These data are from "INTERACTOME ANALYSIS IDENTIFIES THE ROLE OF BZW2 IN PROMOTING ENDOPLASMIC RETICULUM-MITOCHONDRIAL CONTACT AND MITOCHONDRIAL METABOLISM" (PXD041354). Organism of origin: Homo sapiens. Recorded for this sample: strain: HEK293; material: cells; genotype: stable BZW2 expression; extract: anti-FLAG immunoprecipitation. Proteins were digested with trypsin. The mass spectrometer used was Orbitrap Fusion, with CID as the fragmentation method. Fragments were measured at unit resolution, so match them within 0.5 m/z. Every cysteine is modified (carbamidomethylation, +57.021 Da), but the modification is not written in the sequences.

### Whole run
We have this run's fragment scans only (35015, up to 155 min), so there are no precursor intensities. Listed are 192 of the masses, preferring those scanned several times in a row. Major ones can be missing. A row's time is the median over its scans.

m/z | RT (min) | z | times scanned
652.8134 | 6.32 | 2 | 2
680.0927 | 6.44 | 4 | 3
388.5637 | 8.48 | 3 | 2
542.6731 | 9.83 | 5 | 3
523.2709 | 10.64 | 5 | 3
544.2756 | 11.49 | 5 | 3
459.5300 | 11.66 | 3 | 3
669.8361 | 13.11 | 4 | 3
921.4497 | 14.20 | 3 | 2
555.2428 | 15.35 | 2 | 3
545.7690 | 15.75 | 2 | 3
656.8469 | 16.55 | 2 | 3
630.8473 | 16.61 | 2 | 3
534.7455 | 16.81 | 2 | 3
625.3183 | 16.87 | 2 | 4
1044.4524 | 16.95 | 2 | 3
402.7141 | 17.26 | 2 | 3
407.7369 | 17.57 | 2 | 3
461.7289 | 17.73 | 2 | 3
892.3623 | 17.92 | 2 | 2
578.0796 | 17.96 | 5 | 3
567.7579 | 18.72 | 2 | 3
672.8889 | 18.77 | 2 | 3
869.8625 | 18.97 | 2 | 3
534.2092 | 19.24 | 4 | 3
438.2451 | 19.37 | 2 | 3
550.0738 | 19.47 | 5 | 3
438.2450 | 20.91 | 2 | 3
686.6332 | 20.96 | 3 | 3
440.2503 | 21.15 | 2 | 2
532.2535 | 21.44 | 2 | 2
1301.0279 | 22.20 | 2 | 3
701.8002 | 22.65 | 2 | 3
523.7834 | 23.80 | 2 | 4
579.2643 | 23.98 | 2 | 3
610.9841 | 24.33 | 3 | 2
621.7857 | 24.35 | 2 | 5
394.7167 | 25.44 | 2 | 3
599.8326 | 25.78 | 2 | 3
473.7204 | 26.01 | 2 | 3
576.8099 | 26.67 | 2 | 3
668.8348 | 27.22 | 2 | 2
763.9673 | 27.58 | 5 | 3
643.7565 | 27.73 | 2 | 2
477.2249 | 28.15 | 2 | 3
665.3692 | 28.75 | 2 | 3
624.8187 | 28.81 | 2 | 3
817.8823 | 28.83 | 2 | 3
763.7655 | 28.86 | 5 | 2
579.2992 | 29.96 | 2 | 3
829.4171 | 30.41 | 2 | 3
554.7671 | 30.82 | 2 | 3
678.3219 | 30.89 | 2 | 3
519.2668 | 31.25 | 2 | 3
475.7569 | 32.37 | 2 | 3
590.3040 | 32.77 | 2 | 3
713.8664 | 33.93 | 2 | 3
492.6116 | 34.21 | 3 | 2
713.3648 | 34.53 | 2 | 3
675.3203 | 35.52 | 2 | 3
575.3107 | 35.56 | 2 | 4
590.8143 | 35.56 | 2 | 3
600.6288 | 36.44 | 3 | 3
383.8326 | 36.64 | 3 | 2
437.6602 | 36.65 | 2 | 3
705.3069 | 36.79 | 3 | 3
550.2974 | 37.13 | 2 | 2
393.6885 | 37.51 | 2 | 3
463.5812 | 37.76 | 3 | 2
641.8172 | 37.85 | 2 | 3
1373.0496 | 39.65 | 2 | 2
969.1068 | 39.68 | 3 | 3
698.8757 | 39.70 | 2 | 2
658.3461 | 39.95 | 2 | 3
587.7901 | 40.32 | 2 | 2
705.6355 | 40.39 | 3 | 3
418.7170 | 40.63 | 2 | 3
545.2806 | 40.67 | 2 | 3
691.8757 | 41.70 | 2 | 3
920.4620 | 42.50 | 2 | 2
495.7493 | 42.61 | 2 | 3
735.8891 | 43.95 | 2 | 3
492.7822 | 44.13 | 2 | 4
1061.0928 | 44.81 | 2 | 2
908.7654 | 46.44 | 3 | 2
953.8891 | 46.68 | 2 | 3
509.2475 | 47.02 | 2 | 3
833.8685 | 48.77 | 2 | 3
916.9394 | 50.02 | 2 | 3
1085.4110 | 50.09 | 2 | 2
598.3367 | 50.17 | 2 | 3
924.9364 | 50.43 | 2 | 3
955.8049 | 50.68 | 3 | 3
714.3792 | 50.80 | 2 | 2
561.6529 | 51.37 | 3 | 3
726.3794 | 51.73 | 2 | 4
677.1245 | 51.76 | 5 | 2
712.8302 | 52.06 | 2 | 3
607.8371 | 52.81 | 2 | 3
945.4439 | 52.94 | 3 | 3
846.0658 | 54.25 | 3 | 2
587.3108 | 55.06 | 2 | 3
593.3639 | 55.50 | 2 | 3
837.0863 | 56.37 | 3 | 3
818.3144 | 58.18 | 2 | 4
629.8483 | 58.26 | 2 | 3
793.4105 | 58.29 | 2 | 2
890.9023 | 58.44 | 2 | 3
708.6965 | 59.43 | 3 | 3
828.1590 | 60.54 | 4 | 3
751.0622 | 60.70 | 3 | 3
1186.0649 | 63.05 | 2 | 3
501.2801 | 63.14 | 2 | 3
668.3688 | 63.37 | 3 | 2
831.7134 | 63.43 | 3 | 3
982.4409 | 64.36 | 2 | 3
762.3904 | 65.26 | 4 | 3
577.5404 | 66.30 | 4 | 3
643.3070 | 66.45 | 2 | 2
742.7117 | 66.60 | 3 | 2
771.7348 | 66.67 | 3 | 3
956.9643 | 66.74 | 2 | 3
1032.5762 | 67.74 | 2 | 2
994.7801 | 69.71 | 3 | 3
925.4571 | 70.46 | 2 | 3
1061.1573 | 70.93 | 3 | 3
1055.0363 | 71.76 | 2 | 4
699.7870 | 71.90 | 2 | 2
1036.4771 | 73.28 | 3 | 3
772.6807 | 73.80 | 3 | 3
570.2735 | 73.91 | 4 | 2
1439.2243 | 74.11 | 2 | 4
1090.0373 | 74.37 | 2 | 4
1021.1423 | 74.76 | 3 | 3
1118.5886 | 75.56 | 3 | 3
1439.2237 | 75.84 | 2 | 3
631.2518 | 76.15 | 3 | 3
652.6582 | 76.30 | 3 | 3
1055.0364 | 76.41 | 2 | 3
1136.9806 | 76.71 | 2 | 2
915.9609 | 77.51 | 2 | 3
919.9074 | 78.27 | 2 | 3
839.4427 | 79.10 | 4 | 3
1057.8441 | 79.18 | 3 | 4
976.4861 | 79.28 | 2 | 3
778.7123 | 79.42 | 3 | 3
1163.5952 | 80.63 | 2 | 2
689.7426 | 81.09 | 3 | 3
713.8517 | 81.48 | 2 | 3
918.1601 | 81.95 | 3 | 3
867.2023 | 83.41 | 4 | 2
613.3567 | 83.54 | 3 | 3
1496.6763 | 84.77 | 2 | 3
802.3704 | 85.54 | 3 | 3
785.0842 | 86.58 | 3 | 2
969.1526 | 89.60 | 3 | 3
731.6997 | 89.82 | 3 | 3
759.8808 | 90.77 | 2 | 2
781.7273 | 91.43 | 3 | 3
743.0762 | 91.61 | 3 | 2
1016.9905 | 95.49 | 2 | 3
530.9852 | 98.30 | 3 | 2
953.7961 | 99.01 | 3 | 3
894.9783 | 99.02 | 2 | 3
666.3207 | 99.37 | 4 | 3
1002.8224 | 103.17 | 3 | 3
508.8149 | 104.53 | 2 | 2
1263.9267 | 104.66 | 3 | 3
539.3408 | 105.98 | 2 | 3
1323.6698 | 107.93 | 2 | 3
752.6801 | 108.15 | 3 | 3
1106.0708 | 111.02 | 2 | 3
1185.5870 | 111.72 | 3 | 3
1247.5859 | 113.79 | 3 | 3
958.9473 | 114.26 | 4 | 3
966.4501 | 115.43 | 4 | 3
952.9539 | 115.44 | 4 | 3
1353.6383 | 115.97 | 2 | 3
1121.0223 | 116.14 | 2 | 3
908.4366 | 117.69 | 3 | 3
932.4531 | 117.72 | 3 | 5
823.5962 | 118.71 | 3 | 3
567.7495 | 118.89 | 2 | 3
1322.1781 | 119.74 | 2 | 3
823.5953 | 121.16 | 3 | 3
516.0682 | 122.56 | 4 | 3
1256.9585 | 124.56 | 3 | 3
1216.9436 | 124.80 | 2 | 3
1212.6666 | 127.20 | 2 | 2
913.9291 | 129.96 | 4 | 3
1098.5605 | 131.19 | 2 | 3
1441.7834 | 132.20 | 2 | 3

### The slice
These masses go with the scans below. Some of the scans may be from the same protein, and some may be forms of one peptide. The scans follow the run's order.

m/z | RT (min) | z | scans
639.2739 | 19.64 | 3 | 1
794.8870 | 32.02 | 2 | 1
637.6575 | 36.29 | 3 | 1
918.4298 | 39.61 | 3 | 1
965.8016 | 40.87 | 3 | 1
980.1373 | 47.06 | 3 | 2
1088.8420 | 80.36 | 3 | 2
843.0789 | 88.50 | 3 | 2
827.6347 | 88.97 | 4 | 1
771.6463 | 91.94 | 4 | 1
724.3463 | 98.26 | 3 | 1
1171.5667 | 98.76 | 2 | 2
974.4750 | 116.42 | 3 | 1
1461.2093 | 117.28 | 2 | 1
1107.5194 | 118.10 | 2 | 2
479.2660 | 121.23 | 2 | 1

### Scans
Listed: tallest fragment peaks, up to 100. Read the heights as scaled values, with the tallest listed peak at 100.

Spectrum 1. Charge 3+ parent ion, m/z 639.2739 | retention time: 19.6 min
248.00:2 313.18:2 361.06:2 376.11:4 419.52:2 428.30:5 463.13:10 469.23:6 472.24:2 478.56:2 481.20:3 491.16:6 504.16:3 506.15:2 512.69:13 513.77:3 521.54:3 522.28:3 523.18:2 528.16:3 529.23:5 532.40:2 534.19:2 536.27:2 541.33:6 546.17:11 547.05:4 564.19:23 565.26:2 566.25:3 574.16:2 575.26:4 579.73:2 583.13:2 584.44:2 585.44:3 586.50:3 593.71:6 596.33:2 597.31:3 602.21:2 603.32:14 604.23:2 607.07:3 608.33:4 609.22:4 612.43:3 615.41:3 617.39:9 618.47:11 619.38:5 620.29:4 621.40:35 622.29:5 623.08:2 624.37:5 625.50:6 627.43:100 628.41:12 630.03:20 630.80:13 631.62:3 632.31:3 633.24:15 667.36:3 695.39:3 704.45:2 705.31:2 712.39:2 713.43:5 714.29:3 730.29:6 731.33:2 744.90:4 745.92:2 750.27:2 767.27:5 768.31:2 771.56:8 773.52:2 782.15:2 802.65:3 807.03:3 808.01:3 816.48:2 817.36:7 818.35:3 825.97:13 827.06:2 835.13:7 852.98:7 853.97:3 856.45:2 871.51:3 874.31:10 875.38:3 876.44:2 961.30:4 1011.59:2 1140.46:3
Sequences that fit:
1. SCSGVEFSTSGSSNTDTGK[Label:13C(6)15N(2)] [high, 99%]
Peak annotations: 313.18 = y3+, 428.30 = y4+, 529.23 = y5+, 730.29 = y7+, 817.36 = y8+, 874.31 = y9+, 961.30 = y10+, 491.16 = b5+, 767.27 = b7+, 825.97 = y17-H2O++, 512.69 = b10-H2O++, 463.13 = a5+, 633.24 = p-H2O+++, 731.33 = y7+ M+1, 768.31 = b7+ M+1, 818.35 = y8+ M+1, 875.38 = y9+ M+1

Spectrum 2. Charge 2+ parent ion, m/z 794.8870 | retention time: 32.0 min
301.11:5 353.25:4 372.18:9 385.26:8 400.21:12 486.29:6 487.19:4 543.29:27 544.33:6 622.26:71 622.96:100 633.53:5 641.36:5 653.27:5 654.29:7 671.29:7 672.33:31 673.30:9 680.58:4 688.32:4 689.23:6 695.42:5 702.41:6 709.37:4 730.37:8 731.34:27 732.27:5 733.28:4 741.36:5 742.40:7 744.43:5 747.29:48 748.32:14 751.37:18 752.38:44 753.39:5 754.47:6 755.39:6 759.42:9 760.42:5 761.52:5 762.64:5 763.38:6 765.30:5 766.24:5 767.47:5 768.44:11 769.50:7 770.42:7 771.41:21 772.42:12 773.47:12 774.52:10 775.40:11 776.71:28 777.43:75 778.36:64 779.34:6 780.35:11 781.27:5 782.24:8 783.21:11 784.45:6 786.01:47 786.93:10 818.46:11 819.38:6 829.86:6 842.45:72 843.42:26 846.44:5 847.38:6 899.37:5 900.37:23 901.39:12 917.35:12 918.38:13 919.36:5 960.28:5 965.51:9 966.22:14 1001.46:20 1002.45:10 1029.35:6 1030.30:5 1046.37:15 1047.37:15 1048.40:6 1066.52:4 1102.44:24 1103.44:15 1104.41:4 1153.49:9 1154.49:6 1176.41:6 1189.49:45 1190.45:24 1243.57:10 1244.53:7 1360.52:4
Sequences that fit:
1. GENVSTTEVEGTLSR[Label:13C(6)15N(4)] [high, 99%]
Peak annotations: 385.26 = y3+, 486.29 = y4+, 543.29 = y5+, 672.33 = y6+, 771.41 = y7+, 1001.46 = y9+, 1102.44 = y10+, 1189.49 = y11+, 301.11 = b3+, 400.21 = b4+, 487.19 = b5+, 689.23 = b7+, 818.46 = b8+, 917.35 = b9+, 1046.37 = b10+, 1103.44 = b11+, 654.29 = y6-H2O+, 671.29 = b7-H2O+, 899.37 = b9-H2O+, 1029.35 = b10-NH3+, 372.18 = a4+, 900.37 = y8+ or b9-NH3+, 786.01 = p-H2O++, 544.33 = y5+ M+1, 673.30 = y6+ M+1, 772.42 = y7+ M+1, 819.38 = b8+ M+1, 1002.45 = y9+ M+1, 1104.41 = b11+ M+1, 1190.45 = y11+ M+1

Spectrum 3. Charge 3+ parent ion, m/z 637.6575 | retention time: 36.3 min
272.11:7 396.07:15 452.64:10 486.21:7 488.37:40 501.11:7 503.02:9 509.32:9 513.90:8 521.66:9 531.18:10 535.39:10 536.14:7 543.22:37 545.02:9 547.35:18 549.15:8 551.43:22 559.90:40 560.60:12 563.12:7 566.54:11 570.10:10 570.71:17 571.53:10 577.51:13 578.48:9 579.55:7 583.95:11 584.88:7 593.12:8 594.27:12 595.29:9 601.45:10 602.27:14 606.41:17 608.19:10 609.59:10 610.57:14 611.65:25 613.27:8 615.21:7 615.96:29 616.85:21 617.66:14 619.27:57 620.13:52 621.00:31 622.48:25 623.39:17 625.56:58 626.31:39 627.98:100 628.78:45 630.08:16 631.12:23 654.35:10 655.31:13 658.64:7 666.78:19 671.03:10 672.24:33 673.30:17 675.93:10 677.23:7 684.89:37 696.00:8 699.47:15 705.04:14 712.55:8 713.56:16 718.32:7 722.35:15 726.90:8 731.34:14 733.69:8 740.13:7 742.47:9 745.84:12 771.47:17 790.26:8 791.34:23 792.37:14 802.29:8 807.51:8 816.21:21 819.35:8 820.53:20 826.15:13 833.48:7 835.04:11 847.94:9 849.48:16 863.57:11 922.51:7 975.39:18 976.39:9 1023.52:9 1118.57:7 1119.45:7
Compared with scan 2, this peptide measures about 322.19 Da heavier. The peaks in common include scan 2's y4+, y5+, y6+ and y7+. Moved by the same mass: that scan's b4+ to 722.35 (b6+ here).
Sequences that fit:
1. WK[Label:13C(6)15N(2)]GENVSTTEVEGTLSR[Label:13C(6)15N(4)] [high, 99%]
Peak annotations: 272.11 = y2+, 486.21 = y4+, 543.22 = y5+, 672.24 = y6+, 771.47 = y7+, 501.11 = y9++, 509.32 = b4+, 722.35 = b6+, 570.71 = b10++, 684.89 = b12++, 713.56 = b13++, 820.53 = b15++, 654.35 = y6-H2O+, 673.30 = y6+ M+1

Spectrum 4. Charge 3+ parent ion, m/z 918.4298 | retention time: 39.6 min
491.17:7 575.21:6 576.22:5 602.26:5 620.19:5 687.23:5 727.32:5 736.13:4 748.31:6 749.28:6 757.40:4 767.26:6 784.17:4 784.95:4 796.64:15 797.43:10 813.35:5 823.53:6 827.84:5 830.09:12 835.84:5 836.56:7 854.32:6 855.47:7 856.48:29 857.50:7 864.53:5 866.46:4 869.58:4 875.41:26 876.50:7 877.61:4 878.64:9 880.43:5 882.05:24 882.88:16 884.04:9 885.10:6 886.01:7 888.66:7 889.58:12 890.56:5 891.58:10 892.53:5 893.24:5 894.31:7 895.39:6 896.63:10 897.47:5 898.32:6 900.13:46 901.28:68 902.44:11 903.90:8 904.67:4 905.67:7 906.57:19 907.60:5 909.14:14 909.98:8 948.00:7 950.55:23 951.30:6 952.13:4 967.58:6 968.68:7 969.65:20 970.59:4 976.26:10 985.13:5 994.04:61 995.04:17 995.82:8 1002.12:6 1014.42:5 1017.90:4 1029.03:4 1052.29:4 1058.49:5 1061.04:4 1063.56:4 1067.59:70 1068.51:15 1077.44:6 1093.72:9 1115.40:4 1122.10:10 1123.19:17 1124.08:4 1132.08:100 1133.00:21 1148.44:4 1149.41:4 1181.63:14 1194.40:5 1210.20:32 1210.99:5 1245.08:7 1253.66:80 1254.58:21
Sequences that fit:
1. SCSGVEFSTSGSSNTDTGK[Label:13C(6)15N(2)]VTGTLETK[Label:13C(6)15N(2)] [high, 99%]
Peak annotations: 757.40 = y7+, 900.13 = y18++, 950.55 = y19++, 994.04 = y20++, 1067.59 = y21++, 1132.08 = y22++, 1181.63 = y23++, 1210.20 = y24++, 1253.66 = y25++, 889.58 = y26+++, 491.17 = b5+, 620.19 = b6+, 767.26 = b7+, 854.32 = b8+, 1123.19 = y22-H2O++, 856.48 = y8+ or y17++

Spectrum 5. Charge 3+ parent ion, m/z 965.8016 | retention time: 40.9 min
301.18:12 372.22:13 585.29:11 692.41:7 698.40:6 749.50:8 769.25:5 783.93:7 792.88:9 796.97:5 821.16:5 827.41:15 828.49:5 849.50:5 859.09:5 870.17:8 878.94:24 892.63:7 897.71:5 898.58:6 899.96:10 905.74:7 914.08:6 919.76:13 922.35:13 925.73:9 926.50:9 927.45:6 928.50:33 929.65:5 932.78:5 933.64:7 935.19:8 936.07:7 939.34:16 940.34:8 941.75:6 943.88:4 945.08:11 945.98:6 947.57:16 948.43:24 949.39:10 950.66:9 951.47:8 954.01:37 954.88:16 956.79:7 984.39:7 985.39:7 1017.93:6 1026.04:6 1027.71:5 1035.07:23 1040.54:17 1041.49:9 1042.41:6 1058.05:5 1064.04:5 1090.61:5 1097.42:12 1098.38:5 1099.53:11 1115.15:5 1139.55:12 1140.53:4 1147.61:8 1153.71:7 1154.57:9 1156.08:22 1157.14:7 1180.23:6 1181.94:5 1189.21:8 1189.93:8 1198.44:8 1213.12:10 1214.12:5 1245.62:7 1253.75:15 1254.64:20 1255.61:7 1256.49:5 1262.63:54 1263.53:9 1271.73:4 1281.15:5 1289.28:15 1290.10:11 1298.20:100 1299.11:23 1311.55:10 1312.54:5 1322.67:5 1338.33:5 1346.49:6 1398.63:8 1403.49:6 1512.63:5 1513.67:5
Sequences that fit:
1. NHKEEMSQLTGQNSGDVNVEINVAPGK [high, 99%]
Peak annotations: 301.18 = y3+, 372.22 = y4+, 585.29 = y6+, 698.40 = y7+, 827.41 = y8+, 926.50 = y9+, 1040.54 = y10+, 1139.55 = y11+, 1254.64 = y12+, 1311.55 = y13+, 1398.63 = y14+, 849.50 = y17++, 899.96 = y18++, 1064.04 = y21++, 1322.67 = y25++, 769.25 = b6+, 984.39 = b8+, 1097.42 = b9+, 1198.44 = b10+, 749.50 = b13++, 792.88 = b14++, 878.94 = b16++, 928.50 = b17++, 985.39 = b18++, 1035.07 = b19++, 1099.53 = b20++, 1156.08 = b21++, 1213.12 = b22++, 1262.63 = b23++, 1298.20 = b24++, 947.57 = y19-H2O++, 1253.75 = b23-H2O++, 1289.28 = b24-H2O++, 828.49 = y8+ M+1, 927.45 = y9+ M+1, 1041.49 = y10+ M+1, 1098.38 = b9+ M+1, 1140.53 = y11+ M+1, 1312.54 = y13+ M+1

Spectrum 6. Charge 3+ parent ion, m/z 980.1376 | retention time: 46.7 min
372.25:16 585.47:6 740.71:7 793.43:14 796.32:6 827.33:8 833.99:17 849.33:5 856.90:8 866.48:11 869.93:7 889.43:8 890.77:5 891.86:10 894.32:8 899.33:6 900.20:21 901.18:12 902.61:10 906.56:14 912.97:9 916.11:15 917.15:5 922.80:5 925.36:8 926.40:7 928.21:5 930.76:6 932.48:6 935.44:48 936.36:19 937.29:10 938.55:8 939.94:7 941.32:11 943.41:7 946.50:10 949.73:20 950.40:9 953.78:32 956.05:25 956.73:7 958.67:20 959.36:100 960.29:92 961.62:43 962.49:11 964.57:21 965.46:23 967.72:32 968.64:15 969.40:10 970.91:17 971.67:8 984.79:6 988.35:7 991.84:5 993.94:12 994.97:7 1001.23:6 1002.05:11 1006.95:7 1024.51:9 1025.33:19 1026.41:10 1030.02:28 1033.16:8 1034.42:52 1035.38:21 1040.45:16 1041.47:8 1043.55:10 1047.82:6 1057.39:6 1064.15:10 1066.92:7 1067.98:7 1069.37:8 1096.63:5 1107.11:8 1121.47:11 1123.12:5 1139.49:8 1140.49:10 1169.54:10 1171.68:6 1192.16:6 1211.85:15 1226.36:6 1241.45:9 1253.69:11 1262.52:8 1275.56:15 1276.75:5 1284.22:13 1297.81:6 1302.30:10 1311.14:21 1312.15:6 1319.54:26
Against scan 5, the neutral mass is about 43.01 Da heavier. The peaks in common include scan 5's y4+, y6+, y8+, y10+ and y21++. Moved by the same mass, divided by the ion's charge: that scan's b9+ to 1140.49, b10+ to 1241.45, b17++ to 950.40, b18++ to 1006.95, b23++ to 1284.22.
Sequences that fit:
1. [Carbamyl]-NHKEEMSQLTGQNSGDVNVEINVAPGK [medium, 75%]
Peak annotations: 372.25 = y4+, 585.47 = y6+, 827.33 = y8+, 1040.45 = y10+, 956.73 = y19++, 1064.15 = y21++, 899.33 = b7+, 1140.49 = b9+, 1241.45 = b10+, 950.40 = b17++, 1006.95 = b18++, 1284.22 = b23++, 1319.54 = b24++, 833.99 = b15-H2O++, 900.20 = y18++ or b16++, 1041.47 = y10+ M+1

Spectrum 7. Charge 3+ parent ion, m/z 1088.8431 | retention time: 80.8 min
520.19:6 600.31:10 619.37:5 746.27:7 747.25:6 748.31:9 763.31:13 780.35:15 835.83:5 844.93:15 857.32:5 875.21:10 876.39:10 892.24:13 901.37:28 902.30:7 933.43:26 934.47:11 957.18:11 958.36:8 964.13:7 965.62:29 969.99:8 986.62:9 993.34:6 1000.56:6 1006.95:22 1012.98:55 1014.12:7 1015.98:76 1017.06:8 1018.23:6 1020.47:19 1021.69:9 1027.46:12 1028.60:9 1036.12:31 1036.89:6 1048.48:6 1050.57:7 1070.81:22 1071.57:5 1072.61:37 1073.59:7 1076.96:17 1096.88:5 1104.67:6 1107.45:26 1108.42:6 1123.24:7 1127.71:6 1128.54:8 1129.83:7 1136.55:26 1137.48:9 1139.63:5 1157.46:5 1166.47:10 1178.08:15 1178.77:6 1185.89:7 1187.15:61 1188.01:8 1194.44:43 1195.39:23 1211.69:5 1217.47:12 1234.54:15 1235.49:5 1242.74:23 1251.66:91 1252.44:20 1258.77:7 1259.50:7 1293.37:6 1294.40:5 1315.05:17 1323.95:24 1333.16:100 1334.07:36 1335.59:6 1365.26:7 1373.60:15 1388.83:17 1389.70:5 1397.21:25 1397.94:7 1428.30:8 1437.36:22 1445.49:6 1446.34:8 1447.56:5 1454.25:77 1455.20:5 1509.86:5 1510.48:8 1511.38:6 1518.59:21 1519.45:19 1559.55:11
Sequences that fit:
1. DIENQYETQITQIEHEVSSSGQEVQSSAK [high, 99%]
Peak annotations: 520.19 = y5+, 619.37 = y6+, 748.31 = y7+, 876.39 = y8+, 933.43 = y9+, 1020.47 = y10+, 1107.45 = y11+, 1194.44 = y12+, 780.35 = y15++, 844.93 = y16++, 901.37 = y17++, 965.62 = y18++, 1015.98 = y19++, 1072.61 = y20++, 1136.55 = y21++, 1187.15 = y22++, 1251.66 = y23++, 1333.16 = y24++, 1397.21 = y25++, 1454.25 = y26++, 1518.59 = y27++, 1012.98 = y27+++, 600.31 = b5+, 763.31 = b6+, 892.24 = b7+, 993.34 = b8+, 1234.54 = b10+, 1335.59 = b11+, 986.62 = b16++, 1036.12 = b17++, 1123.24 = b19++, 1166.47 = b20++, 1373.60 = b24++, 1437.36 = b25++, 1242.74 = y23-H2O++, 746.27 = b6-NH3+, 875.21 = b7-NH3+, 1217.47 = b10-NH3+, 1428.30 = b25-H2O++, 1323.95 = b23++ or y24-H2O++, 934.47 = y9+ M+1, 1108.42 = y11+ M+1, 1195.39 = y12+ M+1, 1235.49 = b10+ M+1

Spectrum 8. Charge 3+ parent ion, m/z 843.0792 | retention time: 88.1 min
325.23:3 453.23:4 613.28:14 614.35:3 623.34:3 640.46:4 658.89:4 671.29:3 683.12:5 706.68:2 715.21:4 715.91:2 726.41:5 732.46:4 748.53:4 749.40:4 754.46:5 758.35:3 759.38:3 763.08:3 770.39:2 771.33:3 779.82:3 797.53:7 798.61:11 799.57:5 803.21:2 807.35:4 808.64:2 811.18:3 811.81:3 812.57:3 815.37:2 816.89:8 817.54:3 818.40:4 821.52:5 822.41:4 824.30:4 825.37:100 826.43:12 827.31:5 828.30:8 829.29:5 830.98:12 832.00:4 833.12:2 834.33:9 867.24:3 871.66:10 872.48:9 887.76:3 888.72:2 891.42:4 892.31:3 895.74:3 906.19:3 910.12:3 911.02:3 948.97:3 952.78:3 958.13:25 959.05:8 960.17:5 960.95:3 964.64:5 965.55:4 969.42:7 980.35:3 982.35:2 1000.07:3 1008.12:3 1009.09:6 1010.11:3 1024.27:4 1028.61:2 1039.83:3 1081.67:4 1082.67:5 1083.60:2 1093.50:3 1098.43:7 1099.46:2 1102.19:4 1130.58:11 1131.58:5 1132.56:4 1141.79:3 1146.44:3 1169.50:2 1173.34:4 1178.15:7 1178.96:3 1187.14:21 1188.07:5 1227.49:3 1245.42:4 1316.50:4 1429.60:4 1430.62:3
Sequences that fit:
1. WNTDNTLGTEIAIEDQICQGLK[Label:13C(6)15N(2)] [fairly high, 90%]
Peak annotations: 325.23 = y3+, 453.23 = y4+, 613.28 = y5+, 726.41 = y6+, 969.42 = y8+, 1098.43 = y9+, 1245.42 = b11+, 1316.50 = b12+, 1429.60 = b13+, 958.13 = b17++, 1130.58 = b20++, 1187.14 = b21++, 614.35 = y5+ M+1, 1099.46 = y9+ M+1, 1430.62 = b13+ M+1

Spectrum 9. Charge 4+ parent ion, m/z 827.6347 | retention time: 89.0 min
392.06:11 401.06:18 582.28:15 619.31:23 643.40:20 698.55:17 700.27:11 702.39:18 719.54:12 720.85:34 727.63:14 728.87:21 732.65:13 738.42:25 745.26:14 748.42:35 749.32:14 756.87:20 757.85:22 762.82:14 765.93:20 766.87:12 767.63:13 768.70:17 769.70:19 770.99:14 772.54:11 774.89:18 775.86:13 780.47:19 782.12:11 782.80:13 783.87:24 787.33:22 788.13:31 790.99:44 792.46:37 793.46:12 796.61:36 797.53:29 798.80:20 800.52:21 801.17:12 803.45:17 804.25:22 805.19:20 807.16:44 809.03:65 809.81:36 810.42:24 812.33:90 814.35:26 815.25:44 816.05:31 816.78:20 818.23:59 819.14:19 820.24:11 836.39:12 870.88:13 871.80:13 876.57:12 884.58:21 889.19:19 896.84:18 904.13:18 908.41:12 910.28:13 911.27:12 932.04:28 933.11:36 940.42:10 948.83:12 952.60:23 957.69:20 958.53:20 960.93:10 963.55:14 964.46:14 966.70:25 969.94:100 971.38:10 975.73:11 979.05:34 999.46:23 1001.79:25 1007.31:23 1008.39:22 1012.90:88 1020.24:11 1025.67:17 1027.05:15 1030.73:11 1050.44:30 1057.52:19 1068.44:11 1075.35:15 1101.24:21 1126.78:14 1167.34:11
Against scan 7, this peptide measures about 43.00 Da heavier. The peaks in common include scan 7's y6+, y7+, y8+, y15++ and y27+++. Moved by the same mass, divided by the ion's charge: scan 7's b5+ to 643.40, b17++ to 1057.52.
Sequences that fit:
1. [Carbamyl]-DIENQYETQITQIEHEVSSSGQEVQSSAK [medium, 65%]
Peak annotations: 619.31 = y6+, 748.42 = y7+, 876.57 = y8+, 780.47 = y15++, 969.94 = y26+++, 1012.90 = y27+++, 401.06 = b3+, 643.40 = b5+, 1057.52 = b17++, 1101.24 = b18++, 749.32 = y7+ M+1

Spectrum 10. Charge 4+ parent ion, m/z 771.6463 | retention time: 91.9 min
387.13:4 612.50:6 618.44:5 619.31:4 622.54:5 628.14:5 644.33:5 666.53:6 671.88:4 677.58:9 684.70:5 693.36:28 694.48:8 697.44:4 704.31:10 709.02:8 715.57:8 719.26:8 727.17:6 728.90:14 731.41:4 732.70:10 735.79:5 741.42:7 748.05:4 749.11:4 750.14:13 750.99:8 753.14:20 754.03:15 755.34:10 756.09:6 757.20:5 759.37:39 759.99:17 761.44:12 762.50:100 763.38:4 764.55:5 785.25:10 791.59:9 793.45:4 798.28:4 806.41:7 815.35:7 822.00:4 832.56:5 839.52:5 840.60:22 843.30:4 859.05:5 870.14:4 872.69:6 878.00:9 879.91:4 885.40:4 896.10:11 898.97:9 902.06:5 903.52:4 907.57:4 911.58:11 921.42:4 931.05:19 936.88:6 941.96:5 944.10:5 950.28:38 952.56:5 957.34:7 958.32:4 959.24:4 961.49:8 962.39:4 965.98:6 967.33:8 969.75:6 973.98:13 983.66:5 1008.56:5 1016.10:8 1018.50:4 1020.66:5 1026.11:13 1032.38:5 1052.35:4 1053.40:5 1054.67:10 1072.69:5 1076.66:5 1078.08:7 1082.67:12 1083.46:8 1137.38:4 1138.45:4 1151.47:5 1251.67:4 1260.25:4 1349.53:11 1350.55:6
Sequences that fit: unidentified

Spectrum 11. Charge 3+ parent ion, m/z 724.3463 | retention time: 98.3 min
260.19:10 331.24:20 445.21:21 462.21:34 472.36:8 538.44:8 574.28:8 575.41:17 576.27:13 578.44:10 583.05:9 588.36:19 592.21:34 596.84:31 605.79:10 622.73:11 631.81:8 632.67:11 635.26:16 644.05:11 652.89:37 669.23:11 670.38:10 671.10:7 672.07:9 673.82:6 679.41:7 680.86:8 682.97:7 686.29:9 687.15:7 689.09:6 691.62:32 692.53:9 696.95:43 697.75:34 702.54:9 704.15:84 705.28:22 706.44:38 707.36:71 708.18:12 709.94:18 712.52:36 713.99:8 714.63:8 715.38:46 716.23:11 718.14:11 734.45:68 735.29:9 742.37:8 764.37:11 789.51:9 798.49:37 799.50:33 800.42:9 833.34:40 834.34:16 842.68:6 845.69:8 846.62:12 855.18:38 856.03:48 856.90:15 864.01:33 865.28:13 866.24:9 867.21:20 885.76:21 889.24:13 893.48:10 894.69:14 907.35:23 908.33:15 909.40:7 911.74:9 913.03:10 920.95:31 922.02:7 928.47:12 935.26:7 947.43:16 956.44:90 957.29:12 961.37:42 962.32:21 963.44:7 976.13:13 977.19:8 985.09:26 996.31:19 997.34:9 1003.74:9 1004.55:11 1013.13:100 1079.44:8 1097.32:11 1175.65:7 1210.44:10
Sequences that fit:
1. SDLEMQYETLQEELMALK [high, 99%]
Peak annotations: 260.19 = y2+, 331.24 = y3+, 462.21 = y4+, 833.34 = y7+, 961.37 = y8+, 1175.65 = y10+, 588.36 = y10++, 652.89 = y11++, 798.49 = y13++, 864.01 = y14++, 928.47 = y15++, 985.09 = y16++, 704.15 = b6+, 867.21 = b7+, 996.31 = b8+, 1097.32 = b9+, 1210.44 = b10+, 605.79 = b10++, 855.18 = b14++, 920.95 = b15++, 956.44 = b16++, 1013.13 = b17++, 686.29 = y6-H2O+, 596.84 = b10-H2O++, 947.43 = b16-H2O++, 445.21 = b4+ or y4-NH3+, 734.45 = y12++ or b12++, 705.28 = b6+ M+1, 834.34 = y7+ M+1, 962.32 = y8+ M+1, 997.34 = b8+ M+1

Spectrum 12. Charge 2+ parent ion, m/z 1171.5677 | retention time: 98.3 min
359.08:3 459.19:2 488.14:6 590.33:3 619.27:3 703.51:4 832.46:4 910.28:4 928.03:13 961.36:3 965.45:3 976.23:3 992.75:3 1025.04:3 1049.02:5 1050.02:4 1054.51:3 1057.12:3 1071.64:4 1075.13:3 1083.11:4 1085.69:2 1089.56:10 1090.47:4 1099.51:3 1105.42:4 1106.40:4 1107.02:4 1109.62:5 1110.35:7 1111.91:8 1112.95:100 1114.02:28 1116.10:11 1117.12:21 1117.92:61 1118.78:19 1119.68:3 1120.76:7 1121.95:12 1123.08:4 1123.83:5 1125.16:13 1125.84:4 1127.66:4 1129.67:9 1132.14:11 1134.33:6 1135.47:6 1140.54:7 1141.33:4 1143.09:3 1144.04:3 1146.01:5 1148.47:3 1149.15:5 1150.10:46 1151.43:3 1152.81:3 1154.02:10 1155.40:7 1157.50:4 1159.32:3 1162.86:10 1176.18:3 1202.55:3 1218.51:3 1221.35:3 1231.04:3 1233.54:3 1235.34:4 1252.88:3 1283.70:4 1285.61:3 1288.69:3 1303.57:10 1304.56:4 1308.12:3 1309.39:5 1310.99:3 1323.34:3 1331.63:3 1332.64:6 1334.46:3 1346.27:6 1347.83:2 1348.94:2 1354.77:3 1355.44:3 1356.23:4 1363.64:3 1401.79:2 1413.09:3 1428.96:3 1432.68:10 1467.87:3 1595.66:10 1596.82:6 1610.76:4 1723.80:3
Sequences that fit:
1. [Carbamyl]-SDLEMQYETLQEELMALKK [fairly high, 90%]
Peak annotations: 459.19 = y4+, 590.33 = y5+, 703.51 = y6+, 832.46 = y7+, 961.36 = y8+, 1089.56 = y9+, 1202.55 = y10+, 1303.57 = y11+, 1432.68 = y12+, 1595.66 = y13+, 1723.80 = y14+, 928.03 = y15++, 359.08 = b3+, 488.14 = b4+, 619.27 = b5+, 910.28 = b7+, 1140.54 = b9+, 1285.61 = y11-H2O+, 1363.64 = b11-H2O+, 1090.47 = y9+ M+1, 1304.56 = y11+ M+1, 1596.82 = y13+ M+1

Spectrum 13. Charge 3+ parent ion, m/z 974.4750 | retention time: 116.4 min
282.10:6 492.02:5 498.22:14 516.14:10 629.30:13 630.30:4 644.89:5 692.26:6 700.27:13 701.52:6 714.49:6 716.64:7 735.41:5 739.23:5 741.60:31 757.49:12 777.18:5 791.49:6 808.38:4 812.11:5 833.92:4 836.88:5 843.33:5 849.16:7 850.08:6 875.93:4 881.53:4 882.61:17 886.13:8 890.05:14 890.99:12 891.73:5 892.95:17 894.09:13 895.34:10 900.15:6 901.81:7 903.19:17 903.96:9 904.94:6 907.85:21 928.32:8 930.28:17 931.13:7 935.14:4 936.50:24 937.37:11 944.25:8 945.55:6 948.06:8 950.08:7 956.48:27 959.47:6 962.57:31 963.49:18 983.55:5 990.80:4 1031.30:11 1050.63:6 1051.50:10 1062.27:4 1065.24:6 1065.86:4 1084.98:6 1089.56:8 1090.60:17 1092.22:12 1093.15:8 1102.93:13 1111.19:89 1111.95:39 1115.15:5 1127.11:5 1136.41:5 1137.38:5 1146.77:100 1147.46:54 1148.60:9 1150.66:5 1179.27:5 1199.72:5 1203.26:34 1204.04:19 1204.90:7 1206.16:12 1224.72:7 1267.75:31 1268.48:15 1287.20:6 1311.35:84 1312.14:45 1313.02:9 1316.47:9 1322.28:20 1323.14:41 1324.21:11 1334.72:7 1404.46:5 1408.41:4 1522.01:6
Sequences that fit:
1. [Carbamyl]-ASVSELACIYSALILHDDEVTVTEDK [medium, 70%]
Peak annotations: 692.26 = y6+, 791.49 = y7+, 1150.66 = y10+, 757.49 = y13++, 892.95 = y16++, 1031.30 = y18++, 1111.19 = y19++, 1146.77 = y20++, 1203.26 = y21++, 1267.75 = y22++, 1311.35 = y23++, 1404.46 = y25++, 936.50 = y25+++, 1224.72 = b11+, 944.25 = b17++, 843.33 = b8-H2O+, 956.48 = b9-H2O+

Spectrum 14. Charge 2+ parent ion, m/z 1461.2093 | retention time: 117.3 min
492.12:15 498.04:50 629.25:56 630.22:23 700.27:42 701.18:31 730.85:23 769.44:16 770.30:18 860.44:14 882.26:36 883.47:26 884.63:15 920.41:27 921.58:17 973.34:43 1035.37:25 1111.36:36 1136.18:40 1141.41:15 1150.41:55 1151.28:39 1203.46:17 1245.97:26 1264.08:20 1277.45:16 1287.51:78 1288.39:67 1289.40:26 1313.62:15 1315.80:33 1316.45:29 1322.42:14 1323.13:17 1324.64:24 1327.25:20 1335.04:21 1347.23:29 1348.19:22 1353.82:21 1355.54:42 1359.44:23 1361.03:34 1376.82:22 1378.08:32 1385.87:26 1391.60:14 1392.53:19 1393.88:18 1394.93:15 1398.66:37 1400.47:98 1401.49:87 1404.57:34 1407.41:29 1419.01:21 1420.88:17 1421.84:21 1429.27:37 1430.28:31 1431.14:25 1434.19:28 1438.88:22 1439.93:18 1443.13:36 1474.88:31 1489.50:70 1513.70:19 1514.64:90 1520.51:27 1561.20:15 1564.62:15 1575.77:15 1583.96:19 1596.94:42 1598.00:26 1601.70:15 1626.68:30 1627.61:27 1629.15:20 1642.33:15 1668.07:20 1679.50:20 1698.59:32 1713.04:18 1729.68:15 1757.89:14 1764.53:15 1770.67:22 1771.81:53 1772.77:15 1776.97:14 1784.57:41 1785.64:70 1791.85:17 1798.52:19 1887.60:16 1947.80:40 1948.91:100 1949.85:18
Sequences that fit:
1. [Carbamyl]-ASVSELACIYSALILHDDEVTVTEDK [fairly high, 85%]
Peak annotations: 492.12 = y4+, 920.41 = y8+, 1035.37 = y9+, 1150.41 = y10+, 1287.51 = y11+, 1400.47 = y12+, 1513.70 = y13+, 1626.68 = y14+, 1947.80 = y17+, 1361.03 = y24++, 1404.57 = y25++, 630.22 = b6+, 1771.81 = b16+, 1277.45 = b12-H2O+, 921.58 = y8+ M+1, 1151.28 = y10+ M+1, 1288.39 = y11+ M+1, 1401.49 = y12+ M+1, 1627.61 = y14+ M+1, 1772.77 = b16+ M+1

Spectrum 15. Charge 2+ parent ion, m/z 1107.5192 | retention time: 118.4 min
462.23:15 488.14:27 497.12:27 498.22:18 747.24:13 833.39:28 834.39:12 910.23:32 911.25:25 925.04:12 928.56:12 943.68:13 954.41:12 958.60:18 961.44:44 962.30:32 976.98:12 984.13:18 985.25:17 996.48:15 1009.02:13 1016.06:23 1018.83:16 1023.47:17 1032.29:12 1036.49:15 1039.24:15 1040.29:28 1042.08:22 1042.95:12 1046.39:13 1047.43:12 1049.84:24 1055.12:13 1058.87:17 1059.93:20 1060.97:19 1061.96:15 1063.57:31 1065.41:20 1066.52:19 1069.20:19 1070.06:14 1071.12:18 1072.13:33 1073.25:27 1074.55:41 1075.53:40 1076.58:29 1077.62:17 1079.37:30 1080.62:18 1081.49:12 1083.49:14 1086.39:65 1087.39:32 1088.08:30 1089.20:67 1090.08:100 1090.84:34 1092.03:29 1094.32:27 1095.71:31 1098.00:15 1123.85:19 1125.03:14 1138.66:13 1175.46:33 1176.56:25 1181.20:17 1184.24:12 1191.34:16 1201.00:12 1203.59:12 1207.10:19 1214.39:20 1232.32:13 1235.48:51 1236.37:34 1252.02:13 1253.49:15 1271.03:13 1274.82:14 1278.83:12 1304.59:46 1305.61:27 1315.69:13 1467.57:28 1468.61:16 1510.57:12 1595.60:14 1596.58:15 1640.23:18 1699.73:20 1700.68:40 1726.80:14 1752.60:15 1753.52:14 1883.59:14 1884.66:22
Compared with scan 11, this peptide measures about 43.01 Da heavier. Shared peaks include scan 11's y4+, y7+, y8+, y10+ and y15++. Moved by the same mass: that scan's b6+ to 747.24, b7+ to 910.23, b8+ to 1039.24, b10+ to 1253.49.
Sequences that fit:
1. [Carbamyl]-SDLEMQYETLQEELMALK [fairly high, 85%]
Peak annotations: 462.23 = y4+, 833.39 = y7+, 961.44 = y8+, 1074.55 = y9+, 1175.46 = y10+, 1304.59 = y11+, 1467.57 = y12+, 1595.60 = y13+, 1726.80 = y14+, 928.56 = y15++, 488.14 = b4+, 747.24 = b6+, 910.23 = b7+, 1039.24 = b8+, 1253.49 = b10+, 1510.57 = b12+, 1752.60 = b14+, 1235.48 = b10-H2O+, 834.39 = y7+ M+1, 962.30 = y8+ M+1, 1176.56 = y10+ M+1, 1236.37 = b10-H2O+ M+1, 1305.61 = y11+ M+1, 1468.61 = y12+ M+1, 1596.58 = y13+ M+1, 1753.52 = b14+ M+1

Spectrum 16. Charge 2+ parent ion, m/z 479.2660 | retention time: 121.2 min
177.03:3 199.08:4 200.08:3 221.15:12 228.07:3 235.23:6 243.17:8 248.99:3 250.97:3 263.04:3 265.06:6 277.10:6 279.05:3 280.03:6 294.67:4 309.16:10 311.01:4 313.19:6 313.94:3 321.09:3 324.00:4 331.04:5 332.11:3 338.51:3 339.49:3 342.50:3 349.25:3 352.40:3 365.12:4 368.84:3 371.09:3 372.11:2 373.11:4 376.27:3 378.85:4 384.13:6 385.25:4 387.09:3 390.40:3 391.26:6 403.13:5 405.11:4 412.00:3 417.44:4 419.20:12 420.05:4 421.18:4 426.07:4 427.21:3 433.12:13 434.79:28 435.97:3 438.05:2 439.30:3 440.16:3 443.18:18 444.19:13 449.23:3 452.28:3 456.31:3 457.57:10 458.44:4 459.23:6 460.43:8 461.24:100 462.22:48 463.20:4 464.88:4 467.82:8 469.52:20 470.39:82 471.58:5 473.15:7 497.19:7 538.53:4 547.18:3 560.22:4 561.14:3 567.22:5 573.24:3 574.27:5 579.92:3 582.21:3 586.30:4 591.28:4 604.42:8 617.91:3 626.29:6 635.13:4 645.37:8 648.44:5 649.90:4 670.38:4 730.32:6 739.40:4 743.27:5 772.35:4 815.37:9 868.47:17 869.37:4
Sequences that fit:
1. [Carbamyl]-VGLALELEA [fairly high, 85%]
Peak annotations: 461.24 = y4+, 574.27 = y5+, 645.37 = y6+, 815.37 = y8+, 313.19 = b3+, 384.13 = b4+, 626.29 = b6+, 739.40 = b7+, 868.47 = b8+, 443.18 = y4-H2O+, 470.39 = p-H2O++, 869.37 = b8+ M+1

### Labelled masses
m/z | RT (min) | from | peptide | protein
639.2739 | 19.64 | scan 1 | SCSGVEFSTSGSSNTDTGK[Label:13C(6)15N(2)] | VDAC2
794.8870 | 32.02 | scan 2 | GENVSTTEVEGTLSR[Label:13C(6)15N(4)] | SLC27A4
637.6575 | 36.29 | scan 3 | WK[Label:13C(6)15N(2)]GENVSTTEVEGTLSR[Label:13C(6)15N(4)] | SLC27A4
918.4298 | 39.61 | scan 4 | SCSGVEFSTSGSSNTDTGK[Label:13C(6)15N(2)]VTGTLETK[Label:13C(6)15N(2)] | VDAC2
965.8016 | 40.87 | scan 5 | NHKEEMSQLTGQNSGDVNVEINVAPGK | KRT9 (or a close relative), a contaminant
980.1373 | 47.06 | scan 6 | [Carbamyl]-NHKEEMSQLTGQNSGDVNVEINVAPGK (uncertain) | KRT9 (or a close relative), a contaminant, if the peptide is right
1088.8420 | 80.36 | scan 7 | DIENQYETQITQIEHEVSSSGQEVQSSAK | KRT9 (or a close relative), a contaminant
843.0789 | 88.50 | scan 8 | WNTDNTLGTEIAIEDQICQGLK[Label:13C(6)15N(2)] | VDAC2
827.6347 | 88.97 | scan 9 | [Carbamyl]-DIENQYETQITQIEHEVSSSGQEVQSSAK (uncertain) | KRT9 (or a close relative), a contaminant, if the peptide is right
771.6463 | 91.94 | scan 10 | no label | -
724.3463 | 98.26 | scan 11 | SDLEMQYETLQEELMALK | KRT9 (or a close relative), a contaminant
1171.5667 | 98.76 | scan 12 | [Carbamyl]-SDLEMQYETLQEELMALKK | KRT9 (or a close relative), a contaminant
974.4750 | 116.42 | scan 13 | [Carbamyl]-ASVSELACIYSALILHDDEVTVTEDK (uncertain) | RPLP1, if the peptide is right
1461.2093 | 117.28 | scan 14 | [Carbamyl]-ASVSELACIYSALILHDDEVTVTEDK | RPLP1
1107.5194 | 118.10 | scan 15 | [Carbamyl]-SDLEMQYETLQEELMALK | KRT9 (or a close relative), a contaminant
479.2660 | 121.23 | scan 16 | [Carbamyl]-VGLALELEA | VDAC2

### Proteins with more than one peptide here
- Scans 1, 4, 8 and 16: 4 peptides of Non-selective voltage-gated ion channel VDAC2 (VDAC2, P45880). These scans cover residues 46-72, 86-107 and 286-294 of its 294 residues.
- Scans 2 and 3: 2 peptides of Long-chain fatty acid transport protein 4 (SLC27A4, Q6P1M0). These scans cover residues 511-527 of its 643 residues.
- Scans 5, 7, 11, 12 and 15: 4 peptides of Keratin, type I cytoskeletal 9 (KRT9, P35527), a common contaminant. These scans cover residues 272-317 and 340-368 of its 623 residues. Scans 6 and 9 may belong here too.